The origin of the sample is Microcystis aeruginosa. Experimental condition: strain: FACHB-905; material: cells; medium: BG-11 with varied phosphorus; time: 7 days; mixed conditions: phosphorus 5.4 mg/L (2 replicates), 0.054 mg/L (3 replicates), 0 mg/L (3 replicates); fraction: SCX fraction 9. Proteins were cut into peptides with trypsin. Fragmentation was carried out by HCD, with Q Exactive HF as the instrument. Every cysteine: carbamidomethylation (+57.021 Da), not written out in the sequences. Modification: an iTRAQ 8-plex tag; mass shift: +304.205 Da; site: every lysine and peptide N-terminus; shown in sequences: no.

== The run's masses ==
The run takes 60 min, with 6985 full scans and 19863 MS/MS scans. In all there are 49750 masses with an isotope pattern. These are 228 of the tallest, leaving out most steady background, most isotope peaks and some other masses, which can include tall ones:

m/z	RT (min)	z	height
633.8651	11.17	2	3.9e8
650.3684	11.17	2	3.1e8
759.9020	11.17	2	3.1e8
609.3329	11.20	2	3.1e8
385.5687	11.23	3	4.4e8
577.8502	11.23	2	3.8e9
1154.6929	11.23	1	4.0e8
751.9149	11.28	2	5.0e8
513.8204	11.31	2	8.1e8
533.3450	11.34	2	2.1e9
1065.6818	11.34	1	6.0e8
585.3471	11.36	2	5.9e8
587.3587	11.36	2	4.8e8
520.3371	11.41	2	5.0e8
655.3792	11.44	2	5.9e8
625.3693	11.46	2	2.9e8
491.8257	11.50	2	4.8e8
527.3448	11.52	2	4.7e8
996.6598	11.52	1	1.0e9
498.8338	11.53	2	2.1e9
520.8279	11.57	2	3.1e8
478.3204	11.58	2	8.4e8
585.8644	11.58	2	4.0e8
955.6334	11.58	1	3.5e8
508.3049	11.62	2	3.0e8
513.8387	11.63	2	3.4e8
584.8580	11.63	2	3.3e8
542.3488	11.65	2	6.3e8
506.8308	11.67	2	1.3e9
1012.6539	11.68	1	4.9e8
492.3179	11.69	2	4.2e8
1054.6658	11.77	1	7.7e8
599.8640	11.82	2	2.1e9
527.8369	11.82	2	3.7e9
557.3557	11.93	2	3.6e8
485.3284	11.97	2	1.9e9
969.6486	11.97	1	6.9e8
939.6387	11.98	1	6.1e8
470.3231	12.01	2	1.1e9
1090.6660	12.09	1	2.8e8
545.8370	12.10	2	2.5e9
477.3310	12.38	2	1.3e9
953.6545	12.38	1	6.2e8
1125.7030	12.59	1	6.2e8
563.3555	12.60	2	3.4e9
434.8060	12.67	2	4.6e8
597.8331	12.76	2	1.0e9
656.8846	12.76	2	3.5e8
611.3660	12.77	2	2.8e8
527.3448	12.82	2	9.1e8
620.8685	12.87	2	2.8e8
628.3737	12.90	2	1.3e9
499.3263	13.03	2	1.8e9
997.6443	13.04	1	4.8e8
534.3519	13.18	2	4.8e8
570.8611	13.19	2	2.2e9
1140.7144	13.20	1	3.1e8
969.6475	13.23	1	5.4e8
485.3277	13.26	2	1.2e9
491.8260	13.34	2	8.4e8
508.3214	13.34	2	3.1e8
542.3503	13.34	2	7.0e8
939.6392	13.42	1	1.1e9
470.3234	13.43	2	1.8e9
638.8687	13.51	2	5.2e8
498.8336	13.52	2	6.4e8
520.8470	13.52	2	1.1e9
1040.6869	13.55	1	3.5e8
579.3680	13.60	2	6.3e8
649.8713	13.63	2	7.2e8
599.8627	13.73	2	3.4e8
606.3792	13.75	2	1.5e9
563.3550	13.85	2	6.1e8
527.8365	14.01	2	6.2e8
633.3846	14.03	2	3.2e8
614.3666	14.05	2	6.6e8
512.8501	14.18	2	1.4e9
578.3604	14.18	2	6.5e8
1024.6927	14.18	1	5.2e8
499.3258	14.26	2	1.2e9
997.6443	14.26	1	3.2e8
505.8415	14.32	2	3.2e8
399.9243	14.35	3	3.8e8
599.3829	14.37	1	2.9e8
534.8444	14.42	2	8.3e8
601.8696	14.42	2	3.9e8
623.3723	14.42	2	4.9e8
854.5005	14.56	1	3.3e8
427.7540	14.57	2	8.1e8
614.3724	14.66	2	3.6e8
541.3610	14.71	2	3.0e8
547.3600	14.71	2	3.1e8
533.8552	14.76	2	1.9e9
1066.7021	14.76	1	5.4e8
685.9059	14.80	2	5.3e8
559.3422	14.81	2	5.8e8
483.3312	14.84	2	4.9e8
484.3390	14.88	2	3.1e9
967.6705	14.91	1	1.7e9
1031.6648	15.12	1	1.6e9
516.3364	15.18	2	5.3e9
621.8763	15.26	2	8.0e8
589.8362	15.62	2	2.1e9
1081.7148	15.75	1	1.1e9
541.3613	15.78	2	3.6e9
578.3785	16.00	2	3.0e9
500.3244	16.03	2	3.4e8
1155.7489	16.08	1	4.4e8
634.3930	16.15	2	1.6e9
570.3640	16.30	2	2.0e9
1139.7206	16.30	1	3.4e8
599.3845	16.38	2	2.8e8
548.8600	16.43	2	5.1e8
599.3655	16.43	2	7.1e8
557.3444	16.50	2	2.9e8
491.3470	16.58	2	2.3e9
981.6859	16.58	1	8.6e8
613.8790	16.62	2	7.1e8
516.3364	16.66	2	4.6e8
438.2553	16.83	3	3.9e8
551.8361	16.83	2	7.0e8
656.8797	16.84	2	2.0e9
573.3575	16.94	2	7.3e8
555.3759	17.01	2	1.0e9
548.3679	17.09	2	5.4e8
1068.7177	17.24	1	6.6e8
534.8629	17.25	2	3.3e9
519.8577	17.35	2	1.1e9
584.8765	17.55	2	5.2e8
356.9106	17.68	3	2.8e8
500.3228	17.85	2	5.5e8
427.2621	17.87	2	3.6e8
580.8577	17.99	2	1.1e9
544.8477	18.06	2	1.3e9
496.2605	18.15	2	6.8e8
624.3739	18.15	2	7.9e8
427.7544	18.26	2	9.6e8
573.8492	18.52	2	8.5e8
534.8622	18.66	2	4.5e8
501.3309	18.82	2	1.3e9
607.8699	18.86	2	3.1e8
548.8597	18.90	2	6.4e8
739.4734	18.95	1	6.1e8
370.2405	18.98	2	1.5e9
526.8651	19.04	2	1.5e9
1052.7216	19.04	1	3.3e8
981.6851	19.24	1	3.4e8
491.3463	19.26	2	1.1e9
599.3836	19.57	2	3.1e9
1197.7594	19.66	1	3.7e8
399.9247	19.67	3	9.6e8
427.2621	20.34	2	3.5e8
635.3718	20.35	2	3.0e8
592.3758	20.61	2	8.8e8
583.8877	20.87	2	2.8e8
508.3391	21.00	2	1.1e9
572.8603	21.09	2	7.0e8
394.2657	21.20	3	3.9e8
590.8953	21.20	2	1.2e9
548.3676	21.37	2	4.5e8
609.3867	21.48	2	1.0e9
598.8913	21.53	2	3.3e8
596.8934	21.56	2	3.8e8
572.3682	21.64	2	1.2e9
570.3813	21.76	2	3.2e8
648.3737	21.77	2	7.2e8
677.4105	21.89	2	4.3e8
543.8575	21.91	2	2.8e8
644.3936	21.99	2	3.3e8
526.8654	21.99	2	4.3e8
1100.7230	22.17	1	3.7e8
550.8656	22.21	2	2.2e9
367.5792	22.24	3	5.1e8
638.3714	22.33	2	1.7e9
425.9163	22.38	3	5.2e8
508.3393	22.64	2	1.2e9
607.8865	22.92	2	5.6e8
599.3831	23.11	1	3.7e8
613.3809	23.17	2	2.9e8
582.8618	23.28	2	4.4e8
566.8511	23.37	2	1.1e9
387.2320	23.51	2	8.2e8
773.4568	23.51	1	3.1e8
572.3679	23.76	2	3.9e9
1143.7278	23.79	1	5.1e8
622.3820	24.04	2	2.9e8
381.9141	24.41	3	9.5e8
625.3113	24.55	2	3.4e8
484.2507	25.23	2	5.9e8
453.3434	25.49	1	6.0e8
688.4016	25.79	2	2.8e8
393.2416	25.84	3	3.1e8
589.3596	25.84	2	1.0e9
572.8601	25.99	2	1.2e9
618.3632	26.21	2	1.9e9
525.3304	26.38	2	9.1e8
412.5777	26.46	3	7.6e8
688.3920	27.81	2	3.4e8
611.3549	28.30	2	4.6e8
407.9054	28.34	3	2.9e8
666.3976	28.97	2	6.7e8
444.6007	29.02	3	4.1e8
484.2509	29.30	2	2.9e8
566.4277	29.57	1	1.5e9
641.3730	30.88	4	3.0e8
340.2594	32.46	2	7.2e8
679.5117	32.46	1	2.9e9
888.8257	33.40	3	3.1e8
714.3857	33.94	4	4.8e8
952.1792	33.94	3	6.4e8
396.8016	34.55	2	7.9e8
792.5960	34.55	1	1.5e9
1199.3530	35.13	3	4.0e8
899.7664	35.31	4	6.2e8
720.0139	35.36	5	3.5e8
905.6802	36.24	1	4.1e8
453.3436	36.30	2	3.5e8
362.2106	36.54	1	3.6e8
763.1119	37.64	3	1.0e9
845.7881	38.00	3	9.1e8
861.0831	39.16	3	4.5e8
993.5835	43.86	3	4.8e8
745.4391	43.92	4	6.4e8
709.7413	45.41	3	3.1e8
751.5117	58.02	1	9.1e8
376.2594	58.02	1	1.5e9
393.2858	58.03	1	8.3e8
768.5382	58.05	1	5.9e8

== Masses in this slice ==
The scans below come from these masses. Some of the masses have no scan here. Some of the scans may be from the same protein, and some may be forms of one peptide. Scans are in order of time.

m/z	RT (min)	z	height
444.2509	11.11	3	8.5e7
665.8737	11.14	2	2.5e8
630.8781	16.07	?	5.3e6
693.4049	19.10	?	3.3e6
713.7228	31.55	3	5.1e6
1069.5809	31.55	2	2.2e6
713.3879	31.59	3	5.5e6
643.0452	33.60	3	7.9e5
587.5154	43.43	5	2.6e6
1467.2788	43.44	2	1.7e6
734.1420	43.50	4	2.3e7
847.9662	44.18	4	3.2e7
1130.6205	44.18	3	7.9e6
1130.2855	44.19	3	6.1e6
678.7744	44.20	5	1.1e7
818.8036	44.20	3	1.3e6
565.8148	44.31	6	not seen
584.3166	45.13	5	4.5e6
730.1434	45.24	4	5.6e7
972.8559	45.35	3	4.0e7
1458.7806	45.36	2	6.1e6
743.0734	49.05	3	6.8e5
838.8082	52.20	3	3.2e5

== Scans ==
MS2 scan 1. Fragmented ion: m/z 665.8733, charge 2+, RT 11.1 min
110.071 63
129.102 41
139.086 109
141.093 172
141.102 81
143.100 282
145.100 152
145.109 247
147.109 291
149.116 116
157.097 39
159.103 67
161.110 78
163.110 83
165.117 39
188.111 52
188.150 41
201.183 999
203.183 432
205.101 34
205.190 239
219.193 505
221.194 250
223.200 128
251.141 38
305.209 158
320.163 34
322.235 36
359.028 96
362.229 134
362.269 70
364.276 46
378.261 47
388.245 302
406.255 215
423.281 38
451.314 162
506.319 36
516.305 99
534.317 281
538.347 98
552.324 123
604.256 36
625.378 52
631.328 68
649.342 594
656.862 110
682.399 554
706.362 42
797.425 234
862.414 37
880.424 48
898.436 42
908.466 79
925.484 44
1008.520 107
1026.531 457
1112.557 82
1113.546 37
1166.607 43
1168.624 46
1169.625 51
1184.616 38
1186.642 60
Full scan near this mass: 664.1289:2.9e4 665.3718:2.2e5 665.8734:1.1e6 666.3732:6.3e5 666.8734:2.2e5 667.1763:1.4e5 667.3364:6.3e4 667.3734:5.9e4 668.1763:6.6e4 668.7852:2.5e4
Possible identities: {"TQN[Deamidated]GSSK": "99%"}
Labelled peaks: 305.209 tag ion, 378.261 a1, 406.255 b1, 451.314 y1, 506.319 a2, 516.305 b2-H2O, 534.317 b2, 538.347 y2, 625.378 y3, 631.328 b3-H2O, 649.342 b3, 656.862 p-H2O++, 682.399 y4, 706.362 b4, 797.425 y5, 862.414 b6-H2O, 880.424 b6, 925.484 y6

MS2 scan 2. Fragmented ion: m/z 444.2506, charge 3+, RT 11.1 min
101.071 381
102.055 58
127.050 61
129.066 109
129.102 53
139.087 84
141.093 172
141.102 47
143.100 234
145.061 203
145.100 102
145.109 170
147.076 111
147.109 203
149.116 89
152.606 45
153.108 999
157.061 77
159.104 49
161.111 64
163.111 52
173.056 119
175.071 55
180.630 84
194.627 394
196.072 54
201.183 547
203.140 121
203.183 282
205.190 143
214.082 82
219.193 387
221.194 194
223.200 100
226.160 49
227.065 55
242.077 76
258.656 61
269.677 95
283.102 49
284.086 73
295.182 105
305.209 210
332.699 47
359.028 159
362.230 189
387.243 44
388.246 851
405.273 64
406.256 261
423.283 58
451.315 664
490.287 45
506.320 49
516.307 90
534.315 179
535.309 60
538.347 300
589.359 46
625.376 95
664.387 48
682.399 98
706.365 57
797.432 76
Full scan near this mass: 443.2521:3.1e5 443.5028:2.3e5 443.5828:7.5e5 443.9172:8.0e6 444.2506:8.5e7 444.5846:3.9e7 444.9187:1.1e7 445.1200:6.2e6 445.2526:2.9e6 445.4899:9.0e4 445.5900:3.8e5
Same neutral mass as scan 1, in a different charge state and at about the same time. Shared peaks include scan 1's b1, b2, b4, y1, y2, y3, y4 and y5.
Possible identities: {"TQN[Deamidated]GSSK": "99%"}
Labelled peaks: 101.071 Q immonium, 226.160 y1++, 269.677 y2++, 305.209 tag ion, 332.699 y4-H2O++, 406.256 b1, 451.315 y1, 506.320 a2, 516.307 b2-H2O, 534.315 b2, 538.347 y2, 625.376 y3, 664.387 y4-H2O, 682.399 y4, 706.365 b4, 797.432 y5

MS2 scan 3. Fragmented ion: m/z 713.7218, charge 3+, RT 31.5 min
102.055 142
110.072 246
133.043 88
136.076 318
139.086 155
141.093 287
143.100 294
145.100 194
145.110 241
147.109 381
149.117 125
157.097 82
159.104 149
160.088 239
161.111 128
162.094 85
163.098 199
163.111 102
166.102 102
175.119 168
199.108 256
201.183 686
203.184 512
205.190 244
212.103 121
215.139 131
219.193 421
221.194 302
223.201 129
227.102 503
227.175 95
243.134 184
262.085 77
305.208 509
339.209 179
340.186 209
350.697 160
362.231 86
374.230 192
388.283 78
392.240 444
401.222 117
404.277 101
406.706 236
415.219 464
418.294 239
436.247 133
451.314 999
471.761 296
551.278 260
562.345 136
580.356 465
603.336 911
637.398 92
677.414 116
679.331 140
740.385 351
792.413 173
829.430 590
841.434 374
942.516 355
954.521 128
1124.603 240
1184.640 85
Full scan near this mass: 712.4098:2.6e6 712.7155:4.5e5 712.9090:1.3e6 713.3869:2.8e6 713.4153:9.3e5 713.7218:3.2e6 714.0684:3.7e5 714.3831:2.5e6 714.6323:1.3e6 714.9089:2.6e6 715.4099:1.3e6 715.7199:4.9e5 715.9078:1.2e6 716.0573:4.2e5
Possible identities: {"SPNPELLELTCEK with an M+1 precursor": "99%"}
Labelled peaks: 102.055 E immonium, 133.043 C(cam) immonium, 305.208 tag ion, 340.186 internal PEL, 392.240 b1, 451.314 y1, 551.278 internal PNPEL, 562.345 y2-H2O, 580.356 y2, 603.336 b3, 740.385 y3, 829.430 b5, 841.434 y4, 942.516 b6, 954.521 y5, 1184.640 b8

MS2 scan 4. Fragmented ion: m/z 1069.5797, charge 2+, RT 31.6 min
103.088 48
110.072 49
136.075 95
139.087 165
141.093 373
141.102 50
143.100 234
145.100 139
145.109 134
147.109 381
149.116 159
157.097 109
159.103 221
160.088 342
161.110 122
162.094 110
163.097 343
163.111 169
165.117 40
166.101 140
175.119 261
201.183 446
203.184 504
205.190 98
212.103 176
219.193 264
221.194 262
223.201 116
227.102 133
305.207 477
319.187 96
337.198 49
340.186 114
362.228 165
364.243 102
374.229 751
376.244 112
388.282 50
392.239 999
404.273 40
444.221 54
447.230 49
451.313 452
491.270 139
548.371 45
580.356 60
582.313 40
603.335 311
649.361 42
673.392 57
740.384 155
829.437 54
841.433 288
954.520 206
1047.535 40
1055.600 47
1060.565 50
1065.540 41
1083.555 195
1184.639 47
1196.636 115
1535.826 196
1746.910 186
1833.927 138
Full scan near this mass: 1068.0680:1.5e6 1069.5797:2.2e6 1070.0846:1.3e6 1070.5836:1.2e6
Possible identities: {"SPNPELLELTCEK": "99%"}
Labelled peaks: 340.186 internal PEL, 364.243 a1, 392.239 b1, 451.313 y1, 580.356 y2, 582.313 internal PELLE, 603.335 b3, 740.384 y3, 829.437 b5, 841.433 y4, 954.520 y5, 1055.600 b7, 1060.565 p-H2O++, 1065.540 y6-H2O, 1083.555 y6, 1184.639 b8, 1196.636 y7, 1535.826 y10, 1746.910 y12

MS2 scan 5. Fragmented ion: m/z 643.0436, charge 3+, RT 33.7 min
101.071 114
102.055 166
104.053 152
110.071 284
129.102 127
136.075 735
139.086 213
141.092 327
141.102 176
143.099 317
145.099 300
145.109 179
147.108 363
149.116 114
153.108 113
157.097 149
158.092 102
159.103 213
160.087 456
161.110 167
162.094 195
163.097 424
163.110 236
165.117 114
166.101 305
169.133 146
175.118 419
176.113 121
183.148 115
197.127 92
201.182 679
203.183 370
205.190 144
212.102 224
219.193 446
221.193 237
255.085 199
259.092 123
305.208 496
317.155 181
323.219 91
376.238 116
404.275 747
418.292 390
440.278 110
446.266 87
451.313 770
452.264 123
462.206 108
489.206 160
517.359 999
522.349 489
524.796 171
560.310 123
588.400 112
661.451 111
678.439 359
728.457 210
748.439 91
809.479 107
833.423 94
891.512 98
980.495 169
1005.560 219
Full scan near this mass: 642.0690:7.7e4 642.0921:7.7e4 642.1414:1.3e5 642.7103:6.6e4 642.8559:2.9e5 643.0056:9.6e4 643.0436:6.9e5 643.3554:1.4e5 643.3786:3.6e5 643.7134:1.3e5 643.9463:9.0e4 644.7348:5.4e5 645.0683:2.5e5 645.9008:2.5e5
Possible identities: {"VIPNYNLMGVAK": "99%"}
Labelled peaks: 104.053 M immonium, 136.075 Y immonium, 305.208 tag ion, 404.275 b1, 451.313 y1, 489.206 internal PNYN, 517.359 b2, 522.349 y2, 678.439 y4, 728.457 b4, 809.479 y5, 891.512 b5, 1005.560 b6

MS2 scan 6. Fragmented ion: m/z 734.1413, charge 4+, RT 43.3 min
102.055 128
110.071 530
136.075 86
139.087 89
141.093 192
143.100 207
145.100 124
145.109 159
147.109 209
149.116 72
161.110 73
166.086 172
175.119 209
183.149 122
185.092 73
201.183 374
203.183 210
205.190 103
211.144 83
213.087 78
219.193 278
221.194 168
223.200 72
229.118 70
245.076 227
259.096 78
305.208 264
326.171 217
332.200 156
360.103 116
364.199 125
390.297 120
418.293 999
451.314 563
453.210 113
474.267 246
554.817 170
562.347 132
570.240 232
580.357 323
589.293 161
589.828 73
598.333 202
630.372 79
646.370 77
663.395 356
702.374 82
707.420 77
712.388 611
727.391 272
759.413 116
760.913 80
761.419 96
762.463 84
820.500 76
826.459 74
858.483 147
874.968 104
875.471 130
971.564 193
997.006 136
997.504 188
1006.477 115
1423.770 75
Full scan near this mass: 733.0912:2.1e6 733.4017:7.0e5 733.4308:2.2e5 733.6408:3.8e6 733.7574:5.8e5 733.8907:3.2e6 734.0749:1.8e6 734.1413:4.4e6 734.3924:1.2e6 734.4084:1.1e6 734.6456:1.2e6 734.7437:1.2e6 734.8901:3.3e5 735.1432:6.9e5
Possible identities: {"LPDEVLHSIDPLDEDLVM[Oxidation]EK with an M+2 precursor": "99%"}
Labelled peaks: 102.055 E immonium, 110.071 H immonium, 183.149 internal PL-CO, 185.092 internal PD-CO, 211.144 internal PL, 213.087 internal PD, 229.118 internal EV, 245.076 internal DE, 305.208 tag ion, 326.171 internal IDP, 332.200 y3-CH4SO++, 360.103 internal DED, 364.199 y3++, 390.297 a1, 418.293 b1, 451.314 y1, 453.210 internal HSID, 554.817 b7++, 562.347 y2-H2O, 570.240 internal PLDED, 580.357 y2, 598.333 b8++, 630.372 b3, 663.395 y3-CH4SO, 712.388 b10++, 727.391 y3, 759.413 b4, 760.913 b11++, 761.419 b11++ 13C, 762.463 y4-CH4SO, 826.459 y4, 858.483 b5, 874.968 b13++, 875.471 b13++ 13C, 971.564 b6, 997.006 b15++, 997.504 b15++ 13C, 1423.770 b10

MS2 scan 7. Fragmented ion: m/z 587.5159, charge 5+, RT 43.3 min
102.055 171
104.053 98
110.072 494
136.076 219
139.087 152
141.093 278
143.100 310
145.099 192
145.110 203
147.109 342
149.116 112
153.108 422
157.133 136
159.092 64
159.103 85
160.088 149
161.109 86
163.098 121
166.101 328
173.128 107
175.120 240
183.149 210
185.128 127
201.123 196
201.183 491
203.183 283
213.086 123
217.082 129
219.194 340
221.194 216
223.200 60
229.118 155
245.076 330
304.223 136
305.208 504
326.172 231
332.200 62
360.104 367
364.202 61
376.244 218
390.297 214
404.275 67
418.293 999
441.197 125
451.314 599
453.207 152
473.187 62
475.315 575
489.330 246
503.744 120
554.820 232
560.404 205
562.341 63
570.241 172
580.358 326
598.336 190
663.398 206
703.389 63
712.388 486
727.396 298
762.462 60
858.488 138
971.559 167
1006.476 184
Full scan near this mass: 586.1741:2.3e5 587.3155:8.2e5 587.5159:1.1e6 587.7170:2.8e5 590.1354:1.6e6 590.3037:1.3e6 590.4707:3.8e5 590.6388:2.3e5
Possible identities: {"LPDEVLHSIDPLDEDLVM[Oxidation]EK with an M+2 precursor": "90%"}
Labelled peaks: 102.055 E immonium, 104.053 M immonium, 110.072 H immonium, 326.172 internal IDP, 332.200 y3-CH4SO++, 360.104 internal DED, 364.202 y3++, 390.297 a1, 418.293 b1, 441.197 internal PDEV, 451.314 y1, 453.207 internal HSID, 473.187 internal LDED, 554.820 b7++, 562.341 y2-H2O, 570.241 internal PLDED, 580.358 y2, 598.336 b8++, 663.398 y3-CH4SO, 703.389 b10-H2O++, 712.388 b10++, 727.396 y3, 762.462 y4-CH4SO, 858.488 b5, 971.559 b6

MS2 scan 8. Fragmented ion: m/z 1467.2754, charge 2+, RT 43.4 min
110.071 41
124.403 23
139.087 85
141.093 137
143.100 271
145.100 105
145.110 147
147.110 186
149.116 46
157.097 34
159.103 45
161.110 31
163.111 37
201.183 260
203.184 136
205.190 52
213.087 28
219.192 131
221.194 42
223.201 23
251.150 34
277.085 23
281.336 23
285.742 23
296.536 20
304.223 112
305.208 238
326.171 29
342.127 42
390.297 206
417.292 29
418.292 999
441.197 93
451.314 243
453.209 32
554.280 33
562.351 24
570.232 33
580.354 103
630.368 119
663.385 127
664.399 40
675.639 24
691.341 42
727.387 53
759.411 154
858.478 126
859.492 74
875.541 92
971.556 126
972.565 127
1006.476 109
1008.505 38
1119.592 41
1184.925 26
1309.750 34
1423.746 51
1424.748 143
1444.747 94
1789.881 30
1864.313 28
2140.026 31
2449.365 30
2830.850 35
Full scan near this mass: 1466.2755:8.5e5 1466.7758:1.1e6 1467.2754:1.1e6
Possible identities: {"LPDEVLHSIDPLDEDLVM[Oxidation]EK with an M+2 precursor": "90%"}
Labelled peaks: 110.071 H immonium, 305.208 tag ion, 342.127 internal PDE, 390.297 a1, 418.292 b1, 451.314 y1, 570.232 internal PLDED, 580.354 y2, 630.368 b3, 727.387 y3, 759.411 b4, 858.478 b5, 875.541 y5-CH4SO, 971.556 b6, 972.565 b6 13C, 1423.746 b10, 1424.748 b10 13C

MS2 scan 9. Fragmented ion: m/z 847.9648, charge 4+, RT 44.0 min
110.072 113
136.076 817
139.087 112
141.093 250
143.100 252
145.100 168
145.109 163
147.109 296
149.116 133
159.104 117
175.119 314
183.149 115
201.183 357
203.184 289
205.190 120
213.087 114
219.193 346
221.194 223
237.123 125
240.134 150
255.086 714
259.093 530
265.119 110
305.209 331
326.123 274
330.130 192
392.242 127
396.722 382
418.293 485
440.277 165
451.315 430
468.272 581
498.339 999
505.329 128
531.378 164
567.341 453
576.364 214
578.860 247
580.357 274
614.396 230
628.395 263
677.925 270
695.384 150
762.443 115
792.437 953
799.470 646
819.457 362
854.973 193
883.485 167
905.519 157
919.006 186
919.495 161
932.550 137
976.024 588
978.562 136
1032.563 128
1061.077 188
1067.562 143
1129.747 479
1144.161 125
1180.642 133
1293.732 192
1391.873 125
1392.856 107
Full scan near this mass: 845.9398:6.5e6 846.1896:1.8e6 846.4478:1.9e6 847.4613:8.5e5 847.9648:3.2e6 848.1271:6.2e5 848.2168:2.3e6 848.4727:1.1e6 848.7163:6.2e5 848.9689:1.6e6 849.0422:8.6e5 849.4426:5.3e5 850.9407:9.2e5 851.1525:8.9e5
Possible identities: {"SIAWGIAQQLHQAGANIGVTYLPDEK": "99%"}
Labelled peaks: 110.072 H immonium, 136.076 Y immonium, 392.242 b1, 396.722 y4++, 451.315 y1, 505.329 b2, 576.364 b3, 580.357 y2, 695.384 y3, 762.443 b4, 792.437 y4, 819.457 b5, 854.973 b13++, 883.485 b14++, 905.519 y5, 919.006 b15++, 932.550 b6, 976.024 b16++, 1032.563 b17++, 1061.077 b18++

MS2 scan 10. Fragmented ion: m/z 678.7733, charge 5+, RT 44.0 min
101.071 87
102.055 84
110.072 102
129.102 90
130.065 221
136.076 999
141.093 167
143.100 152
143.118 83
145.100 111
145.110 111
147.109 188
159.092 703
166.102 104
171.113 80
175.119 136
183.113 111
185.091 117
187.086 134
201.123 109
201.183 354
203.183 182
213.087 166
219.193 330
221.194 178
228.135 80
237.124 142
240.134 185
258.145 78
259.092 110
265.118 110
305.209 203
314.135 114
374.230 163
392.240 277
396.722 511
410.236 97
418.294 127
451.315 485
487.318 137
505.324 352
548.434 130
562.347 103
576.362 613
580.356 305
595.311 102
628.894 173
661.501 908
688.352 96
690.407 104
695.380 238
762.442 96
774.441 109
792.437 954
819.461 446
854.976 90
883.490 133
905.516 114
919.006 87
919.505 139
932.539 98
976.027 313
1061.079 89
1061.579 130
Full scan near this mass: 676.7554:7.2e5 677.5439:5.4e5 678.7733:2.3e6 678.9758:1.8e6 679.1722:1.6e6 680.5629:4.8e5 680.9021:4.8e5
Possible identities: {"SIAWGIAQQLHQAGANIGVTYLPDEK with an M+1 precursor": "95%"}
Labelled peaks: 101.071 Q immonium, 102.055 E immonium, 110.072 H immonium, 136.076 Y immonium, 143.118 internal GI-CO, 159.092 W immonium, 171.113 internal GI, 183.113 internal VT-H2O, 185.091 internal PD-CO, 201.123 internal VT, 213.087 internal PD, 228.135 internal NI, 237.124 internal TY-CO, 240.134 internal GVT-H2O, 258.145 internal GVT, 265.118 internal TY, 305.209 tag ion, 392.240 b1, 396.722 y4++, 451.315 y1, 487.318 b2-H2O, 505.324 b2, 562.347 y2-H2O, 576.362 b3, 580.356 y2, 695.380 y3, 762.442 b4, 792.437 y4, 819.461 b5, 854.976 b13++, 883.490 b14++, 905.516 y5, 919.006 b15++, 919.505 b15++ 13C, 932.539 b6, 976.027 b16++, 1061.079 b18++, 1061.579 b18++ 13C

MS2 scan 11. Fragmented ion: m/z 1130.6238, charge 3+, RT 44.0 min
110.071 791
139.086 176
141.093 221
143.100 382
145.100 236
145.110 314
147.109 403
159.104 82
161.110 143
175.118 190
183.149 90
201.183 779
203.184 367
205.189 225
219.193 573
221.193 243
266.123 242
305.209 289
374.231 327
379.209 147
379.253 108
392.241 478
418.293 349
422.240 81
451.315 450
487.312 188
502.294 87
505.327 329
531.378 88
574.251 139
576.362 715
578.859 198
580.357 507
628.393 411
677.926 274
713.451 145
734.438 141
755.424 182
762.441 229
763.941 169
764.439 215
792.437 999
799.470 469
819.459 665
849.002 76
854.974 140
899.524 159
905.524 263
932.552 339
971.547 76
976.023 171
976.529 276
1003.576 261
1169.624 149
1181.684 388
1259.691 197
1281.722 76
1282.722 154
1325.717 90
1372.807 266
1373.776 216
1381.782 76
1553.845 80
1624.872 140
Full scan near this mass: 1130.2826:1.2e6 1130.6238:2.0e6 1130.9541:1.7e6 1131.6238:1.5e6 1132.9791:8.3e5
Possible identities: {"SIAWGIAQQLHQAGANIGVTYLPDEK with an M+1 precursor": "95%"}
Labelled peaks: 110.071 H immonium, 266.123 internal HQ, 305.209 tag ion, 379.209 internal QLH, 392.241 b1, 451.315 y1, 487.312 b2-H2O, 505.327 b2, 576.362 b3, 580.357 y2, 755.424 b11++, 762.441 b4, 792.437 y4, 819.459 b5, 854.974 b13++, 905.524 y5, 932.552 b6, 976.023 b16++, 976.529 b16++ 13C, 1003.576 b7, 1169.624 y7, 1259.691 b9, 1325.717 y9

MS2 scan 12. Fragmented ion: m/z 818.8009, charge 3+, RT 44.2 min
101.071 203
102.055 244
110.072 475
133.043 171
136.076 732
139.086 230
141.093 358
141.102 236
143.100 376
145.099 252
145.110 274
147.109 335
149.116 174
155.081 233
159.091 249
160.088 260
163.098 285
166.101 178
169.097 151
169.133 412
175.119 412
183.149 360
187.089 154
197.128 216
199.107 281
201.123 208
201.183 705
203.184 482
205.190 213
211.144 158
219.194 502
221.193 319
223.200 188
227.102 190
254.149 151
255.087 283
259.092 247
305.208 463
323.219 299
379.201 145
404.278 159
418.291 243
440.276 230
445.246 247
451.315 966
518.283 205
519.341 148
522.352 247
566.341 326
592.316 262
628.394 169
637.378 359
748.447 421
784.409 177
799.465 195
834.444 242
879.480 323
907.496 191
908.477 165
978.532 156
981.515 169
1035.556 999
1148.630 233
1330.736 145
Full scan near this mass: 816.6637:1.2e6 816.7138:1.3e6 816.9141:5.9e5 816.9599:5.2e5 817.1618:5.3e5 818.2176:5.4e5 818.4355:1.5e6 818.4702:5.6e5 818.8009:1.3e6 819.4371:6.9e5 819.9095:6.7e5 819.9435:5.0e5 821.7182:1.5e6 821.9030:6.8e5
Possible identities: {"TLTGTEAGILSILNQADK with an M+1 precursor": "90%", "TLTGTEAGILSILN[Deamidated]QADK": "5%"}
A deamidated peptide is hard to tell from a heavier isotope of the unmodified one.
Labelled peaks for the leading candidate: 101.071 Q immonium, 102.055 E immonium, 305.208 tag ion, 451.315 y1, 519.341 b2, 566.341 y2, 637.378 y3, 879.480 y5, 907.496 b6, 978.532 b7, 1035.556 b8, 1148.630 b9, 1330.736 b11-H2O

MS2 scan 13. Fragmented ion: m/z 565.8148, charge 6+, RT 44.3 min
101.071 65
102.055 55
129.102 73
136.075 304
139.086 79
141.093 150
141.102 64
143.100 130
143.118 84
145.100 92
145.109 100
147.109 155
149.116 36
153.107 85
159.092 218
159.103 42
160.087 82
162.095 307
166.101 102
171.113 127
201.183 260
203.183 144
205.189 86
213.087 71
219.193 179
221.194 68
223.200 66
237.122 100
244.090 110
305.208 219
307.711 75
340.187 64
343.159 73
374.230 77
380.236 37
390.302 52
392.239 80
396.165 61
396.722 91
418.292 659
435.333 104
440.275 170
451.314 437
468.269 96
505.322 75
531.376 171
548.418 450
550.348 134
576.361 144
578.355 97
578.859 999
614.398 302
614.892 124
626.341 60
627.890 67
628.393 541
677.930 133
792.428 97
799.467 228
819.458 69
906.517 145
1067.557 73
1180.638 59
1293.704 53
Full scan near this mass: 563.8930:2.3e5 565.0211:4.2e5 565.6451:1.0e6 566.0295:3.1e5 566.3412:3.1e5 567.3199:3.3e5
Possible identities: {"SIAWGIAQQLHQAGANIGVTYLPDEK with an M+1 precursor": "50%"}
Labelled peaks: 101.071 Q immonium, 102.055 E immonium, 136.075 Y immonium, 159.092 W immonium, 305.208 tag ion, 392.239 b1, 396.722 y4++, 451.314 y1, 505.322 b2, 576.361 b3, 626.341 y8-NH3++, 792.428 y4, 819.458 b5

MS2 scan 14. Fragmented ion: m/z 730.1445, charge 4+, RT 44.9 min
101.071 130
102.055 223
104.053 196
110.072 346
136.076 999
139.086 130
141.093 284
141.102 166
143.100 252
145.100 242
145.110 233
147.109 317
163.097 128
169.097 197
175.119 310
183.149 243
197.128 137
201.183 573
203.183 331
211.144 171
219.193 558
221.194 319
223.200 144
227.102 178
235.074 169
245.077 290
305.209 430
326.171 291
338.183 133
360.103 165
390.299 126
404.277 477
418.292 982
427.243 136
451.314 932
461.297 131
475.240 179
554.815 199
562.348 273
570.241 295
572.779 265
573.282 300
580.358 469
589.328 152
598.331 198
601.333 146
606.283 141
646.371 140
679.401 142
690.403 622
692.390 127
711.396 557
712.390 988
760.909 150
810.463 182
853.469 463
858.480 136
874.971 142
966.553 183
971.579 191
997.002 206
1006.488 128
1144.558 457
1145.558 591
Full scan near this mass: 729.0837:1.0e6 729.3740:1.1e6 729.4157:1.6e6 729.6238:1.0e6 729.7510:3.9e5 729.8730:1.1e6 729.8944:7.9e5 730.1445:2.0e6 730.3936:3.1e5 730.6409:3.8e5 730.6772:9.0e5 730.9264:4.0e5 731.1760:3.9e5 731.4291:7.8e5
Possible identities: {"LPDEVLHSIDPLDEDLVMEK with an M+2 precursor": "99%"}
Labelled peaks: 102.055 E immonium, 104.053 M immonium, 110.072 H immonium, 305.209 tag ion, 326.171 internal IDP, 360.103 internal DED, 390.299 a1, 418.292 b1, 451.314 y1, 554.815 b7++, 562.348 y2-H2O, 570.241 internal PLDED, 580.358 y2, 589.328 b8-H2O++, 598.331 b8++, 711.396 y3, 712.390 b10++, 760.909 b11++, 810.463 y4, 858.480 b5, 874.971 b13++, 971.579 b6, 997.002 b15++

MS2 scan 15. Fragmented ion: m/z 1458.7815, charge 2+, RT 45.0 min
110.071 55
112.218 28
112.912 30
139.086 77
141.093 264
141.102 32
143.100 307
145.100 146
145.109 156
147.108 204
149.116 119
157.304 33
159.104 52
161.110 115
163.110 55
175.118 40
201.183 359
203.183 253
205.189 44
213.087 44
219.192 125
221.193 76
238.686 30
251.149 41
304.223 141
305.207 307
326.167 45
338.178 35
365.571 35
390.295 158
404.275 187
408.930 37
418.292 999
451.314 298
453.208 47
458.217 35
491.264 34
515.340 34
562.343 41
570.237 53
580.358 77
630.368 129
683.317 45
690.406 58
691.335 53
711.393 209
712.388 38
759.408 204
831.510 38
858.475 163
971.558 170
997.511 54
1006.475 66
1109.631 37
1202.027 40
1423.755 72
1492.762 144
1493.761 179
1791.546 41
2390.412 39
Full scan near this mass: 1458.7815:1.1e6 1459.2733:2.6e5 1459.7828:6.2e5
Possible identities: {"LPDEVLHSIDPLDEDLVMEK with an M+1 precursor": "99%"}
Labelled peaks: 110.071 H immonium, 305.207 tag ion, 326.167 internal IDP, 338.178 internal LHS, 390.295 a1, 418.292 b1, 451.314 y1, 515.340 b2, 562.343 y2-H2O, 570.237 internal PLDED, 580.358 y2, 630.368 b3, 683.317 internal PLDEDL, 691.335 internal PDEVLH, 711.393 y3, 712.388 b10++, 759.408 b4, 858.475 b5, 971.558 b6, 1423.755 b10, 1492.762 y10, 1493.761 y10 13C

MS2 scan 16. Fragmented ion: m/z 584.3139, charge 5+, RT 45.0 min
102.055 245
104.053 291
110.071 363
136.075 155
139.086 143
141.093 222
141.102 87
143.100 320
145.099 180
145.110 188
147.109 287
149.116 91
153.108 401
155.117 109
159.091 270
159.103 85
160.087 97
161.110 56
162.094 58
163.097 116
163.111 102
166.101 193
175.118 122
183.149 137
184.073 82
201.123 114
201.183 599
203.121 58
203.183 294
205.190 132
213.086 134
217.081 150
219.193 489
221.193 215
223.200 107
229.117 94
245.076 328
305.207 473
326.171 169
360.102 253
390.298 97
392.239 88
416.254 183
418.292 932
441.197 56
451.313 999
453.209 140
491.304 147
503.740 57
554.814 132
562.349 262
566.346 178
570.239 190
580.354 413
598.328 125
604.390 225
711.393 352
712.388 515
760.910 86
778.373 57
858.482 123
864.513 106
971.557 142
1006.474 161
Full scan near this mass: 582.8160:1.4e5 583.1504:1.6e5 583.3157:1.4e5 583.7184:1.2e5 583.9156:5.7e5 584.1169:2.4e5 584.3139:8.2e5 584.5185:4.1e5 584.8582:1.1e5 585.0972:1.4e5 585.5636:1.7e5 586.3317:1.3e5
Possible identities: {"LPDEVLHSIDPLDEDLVMEK with an M+2 precursor": "99%"}
Labelled peaks: 102.055 E immonium, 104.053 M immonium, 110.071 H immonium, 305.207 tag ion, 360.102 internal DED, 390.298 a1, 418.292 b1, 451.313 y1, 554.814 b7++, 562.349 y2-H2O, 570.239 internal PLDED, 580.354 y2, 598.328 b8++, 711.393 y3, 712.388 b10++, 760.910 b11++, 858.482 b5, 971.557 b6

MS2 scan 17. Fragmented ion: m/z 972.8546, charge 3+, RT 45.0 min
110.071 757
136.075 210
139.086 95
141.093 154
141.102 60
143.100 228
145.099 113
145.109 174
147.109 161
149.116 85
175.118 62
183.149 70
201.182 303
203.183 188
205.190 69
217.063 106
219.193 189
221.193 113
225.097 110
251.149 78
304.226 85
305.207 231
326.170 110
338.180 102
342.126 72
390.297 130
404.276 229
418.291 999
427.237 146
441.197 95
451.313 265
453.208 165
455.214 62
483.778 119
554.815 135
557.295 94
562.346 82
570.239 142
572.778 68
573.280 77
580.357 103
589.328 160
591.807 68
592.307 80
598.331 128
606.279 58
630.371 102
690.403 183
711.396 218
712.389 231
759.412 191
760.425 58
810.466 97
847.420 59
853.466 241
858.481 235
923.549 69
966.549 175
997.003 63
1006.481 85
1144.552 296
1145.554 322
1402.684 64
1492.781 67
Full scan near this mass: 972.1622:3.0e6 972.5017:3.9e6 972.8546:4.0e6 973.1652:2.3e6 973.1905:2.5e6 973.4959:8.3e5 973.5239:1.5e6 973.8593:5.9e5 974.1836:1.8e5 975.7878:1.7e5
Possible identities: {"LPDEVLHSIDPLDEDLVMEK with an M+1 precursor": "99%"}
Labelled peaks: 110.071 H immonium, 326.170 internal IDP, 338.180 internal LHS, 342.126 internal PDE, 390.297 a1, 418.291 b1, 441.197 internal PDEV, 451.313 y1, 453.208 internal HSID, 554.815 b7++, 562.346 y2-H2O, 570.239 internal PLDED, 580.357 y2, 589.328 b8-H2O++, 598.331 b8++, 630.371 b3, 711.396 y3, 712.389 b10++, 759.412 b4, 810.466 y4, 858.481 b5, 923.549 y5, 997.003 b15++, 1492.781 y10

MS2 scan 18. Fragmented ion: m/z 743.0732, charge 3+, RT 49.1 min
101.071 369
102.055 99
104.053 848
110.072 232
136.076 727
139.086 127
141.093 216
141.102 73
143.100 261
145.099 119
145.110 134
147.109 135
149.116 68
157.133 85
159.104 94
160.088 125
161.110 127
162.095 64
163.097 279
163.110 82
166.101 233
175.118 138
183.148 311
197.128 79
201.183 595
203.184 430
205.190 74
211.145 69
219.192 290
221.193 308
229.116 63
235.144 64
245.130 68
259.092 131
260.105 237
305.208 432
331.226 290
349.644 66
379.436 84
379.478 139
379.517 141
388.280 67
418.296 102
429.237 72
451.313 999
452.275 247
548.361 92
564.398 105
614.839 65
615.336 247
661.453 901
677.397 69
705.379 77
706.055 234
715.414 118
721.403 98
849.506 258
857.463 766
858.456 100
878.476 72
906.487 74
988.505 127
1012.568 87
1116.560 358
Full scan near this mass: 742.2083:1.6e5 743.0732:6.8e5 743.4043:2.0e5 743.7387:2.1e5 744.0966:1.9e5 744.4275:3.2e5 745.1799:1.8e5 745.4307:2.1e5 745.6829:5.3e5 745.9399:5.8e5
Possible identities: {"FYEIMQVYGMPLK": "99%"}
Labelled peaks: 101.071 Q immonium, 102.055 E immonium, 104.053 M immonium, 136.076 Y immonium, 245.130 internal IM, 260.105 internal MQ, 305.208 tag ion, 331.226 y3++, 451.313 y1, 452.275 b1, 564.398 y2, 615.336 b2, 661.453 y3, 849.506 y5, 857.463 b4, 988.505 b5, 1012.568 y6, 1116.560 b6

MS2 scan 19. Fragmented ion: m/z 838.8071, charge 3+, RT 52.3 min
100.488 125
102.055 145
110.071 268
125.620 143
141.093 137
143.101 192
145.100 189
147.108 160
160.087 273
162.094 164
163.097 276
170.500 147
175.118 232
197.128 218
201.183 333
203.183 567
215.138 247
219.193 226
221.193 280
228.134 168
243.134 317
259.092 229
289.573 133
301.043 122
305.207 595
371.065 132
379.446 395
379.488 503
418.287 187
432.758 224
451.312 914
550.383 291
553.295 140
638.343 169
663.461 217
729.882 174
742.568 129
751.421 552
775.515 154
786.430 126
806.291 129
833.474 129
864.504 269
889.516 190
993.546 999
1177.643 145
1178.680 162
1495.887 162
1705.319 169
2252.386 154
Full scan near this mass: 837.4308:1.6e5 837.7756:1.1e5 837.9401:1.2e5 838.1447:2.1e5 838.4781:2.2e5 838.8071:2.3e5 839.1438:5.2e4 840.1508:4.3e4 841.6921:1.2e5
Possible identities: {"GFELLEIALNSDNELVK with an M+2 precursor": "65%", "GFELLEIALN[Deamidated]SDNELVK with an M+1 precursor": "20%"}
A deamidated peptide is hard to tell from a heavier isotope of the unmodified one.
Labelled peaks for the leading candidate: 102.055 E immonium, 305.207 tag ion, 451.312 y1, 550.383 y2, 638.343 b3, 663.461 y3, 751.421 b4, 864.504 b5, 889.516 y5-NH3, 993.546 b6, 1177.643 b8

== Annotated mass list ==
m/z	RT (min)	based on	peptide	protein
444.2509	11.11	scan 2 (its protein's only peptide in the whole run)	TQN[Deamidated]GSSK	rpe (rests on one peptide)
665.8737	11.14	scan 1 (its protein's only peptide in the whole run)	TQN[Deamidated]GSSK	rpe (rests on one peptide)
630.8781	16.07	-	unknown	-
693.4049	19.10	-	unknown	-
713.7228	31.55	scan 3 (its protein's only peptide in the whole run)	SPNPELLELTCEK with an M+1 precursor	MAE_19160 (rests on one peptide)
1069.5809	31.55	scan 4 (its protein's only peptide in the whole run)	SPNPELLELTCEK	MAE_19160 (rests on one peptide)
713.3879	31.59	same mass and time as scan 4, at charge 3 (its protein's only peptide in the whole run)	SPNPELLELTCEK	MAE_19160 (rests on one peptide)
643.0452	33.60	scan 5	VIPNYNLMGVAK	Enoyl-[acyl-carrier-protein] reductase [NADH] (B0JRF9)
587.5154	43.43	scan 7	LPDEVLHSIDPLDEDLVM[Oxidation]EK with an M+2 precursor	CRISPR-associated protein Csc2 (B0JKV4)
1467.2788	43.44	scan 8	LPDEVLHSIDPLDEDLVM[Oxidation]EK with an M+2 precursor	CRISPR-associated protein Csc2 (B0JKV4)
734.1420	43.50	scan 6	LPDEVLHSIDPLDEDLVM[Oxidation]EK with an M+2 precursor	CRISPR-associated protein Csc2 (B0JKV4)
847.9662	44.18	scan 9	SIAWGIAQQLHQAGANIGVTYLPDEK	Enoyl-[acyl-carrier-protein] reductase [NADH] (B0JRF9)
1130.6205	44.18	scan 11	SIAWGIAQQLHQAGANIGVTYLPDEK with an M+1 precursor	Enoyl-[acyl-carrier-protein] reductase [NADH] (B0JRF9)
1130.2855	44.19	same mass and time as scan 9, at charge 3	SIAWGIAQQLHQAGANIGVTYLPDEK	Enoyl-[acyl-carrier-protein] reductase [NADH] (B0JRF9)
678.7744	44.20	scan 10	SIAWGIAQQLHQAGANIGVTYLPDEK with an M+1 precursor	Enoyl-[acyl-carrier-protein] reductase [NADH] (B0JRF9)
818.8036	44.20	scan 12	TLTGTEAGILSILNQADK with an M+1 precursor	CRISPR-associated protein Csc2 (B0JKV4)
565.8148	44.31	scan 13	SIAWGIAQQLHQAGANIGVTYLPDEK with an M+1 precursor (uncertain)	Enoyl-[acyl-carrier-protein] reductase [NADH] (B0JRF9), if the peptide is right
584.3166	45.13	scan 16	LPDEVLHSIDPLDEDLVMEK with an M+2 precursor	CRISPR-associated protein Csc2 (B0JKV4)
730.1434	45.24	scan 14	LPDEVLHSIDPLDEDLVMEK with an M+2 precursor	CRISPR-associated protein Csc2 (B0JKV4)
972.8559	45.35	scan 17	LPDEVLHSIDPLDEDLVMEK with an M+1 precursor	CRISPR-associated protein Csc2 (B0JKV4)
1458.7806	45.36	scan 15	LPDEVLHSIDPLDEDLVMEK with an M+1 precursor	CRISPR-associated protein Csc2 (B0JKV4)
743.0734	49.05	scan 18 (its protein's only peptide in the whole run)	FYEIMQVYGMPLK	cynS (rests on one peptide)
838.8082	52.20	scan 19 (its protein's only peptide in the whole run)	GFELLEIALNSDNELVK with an M+2 precursor (uncertain)	nblB (rests on one peptide)

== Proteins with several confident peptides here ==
- Scans 5, 9, 10 and 11: 2 peptides of Enoyl-[acyl-carrier-protein] reductase [NADH] (MAE_01820, B0JRF9). These scans cover residues 19-44 and 154-165 of its 258 residues. Scan 13 may belong here too.
- Scans 6, 7, 8, 12, 14, 15, 16 and 17: 2 peptides of CRISPR-associated protein Csc2 (MAE_30710, B0JKV4). These scans cover residues 246-265 and 298-315 of its 335 residues.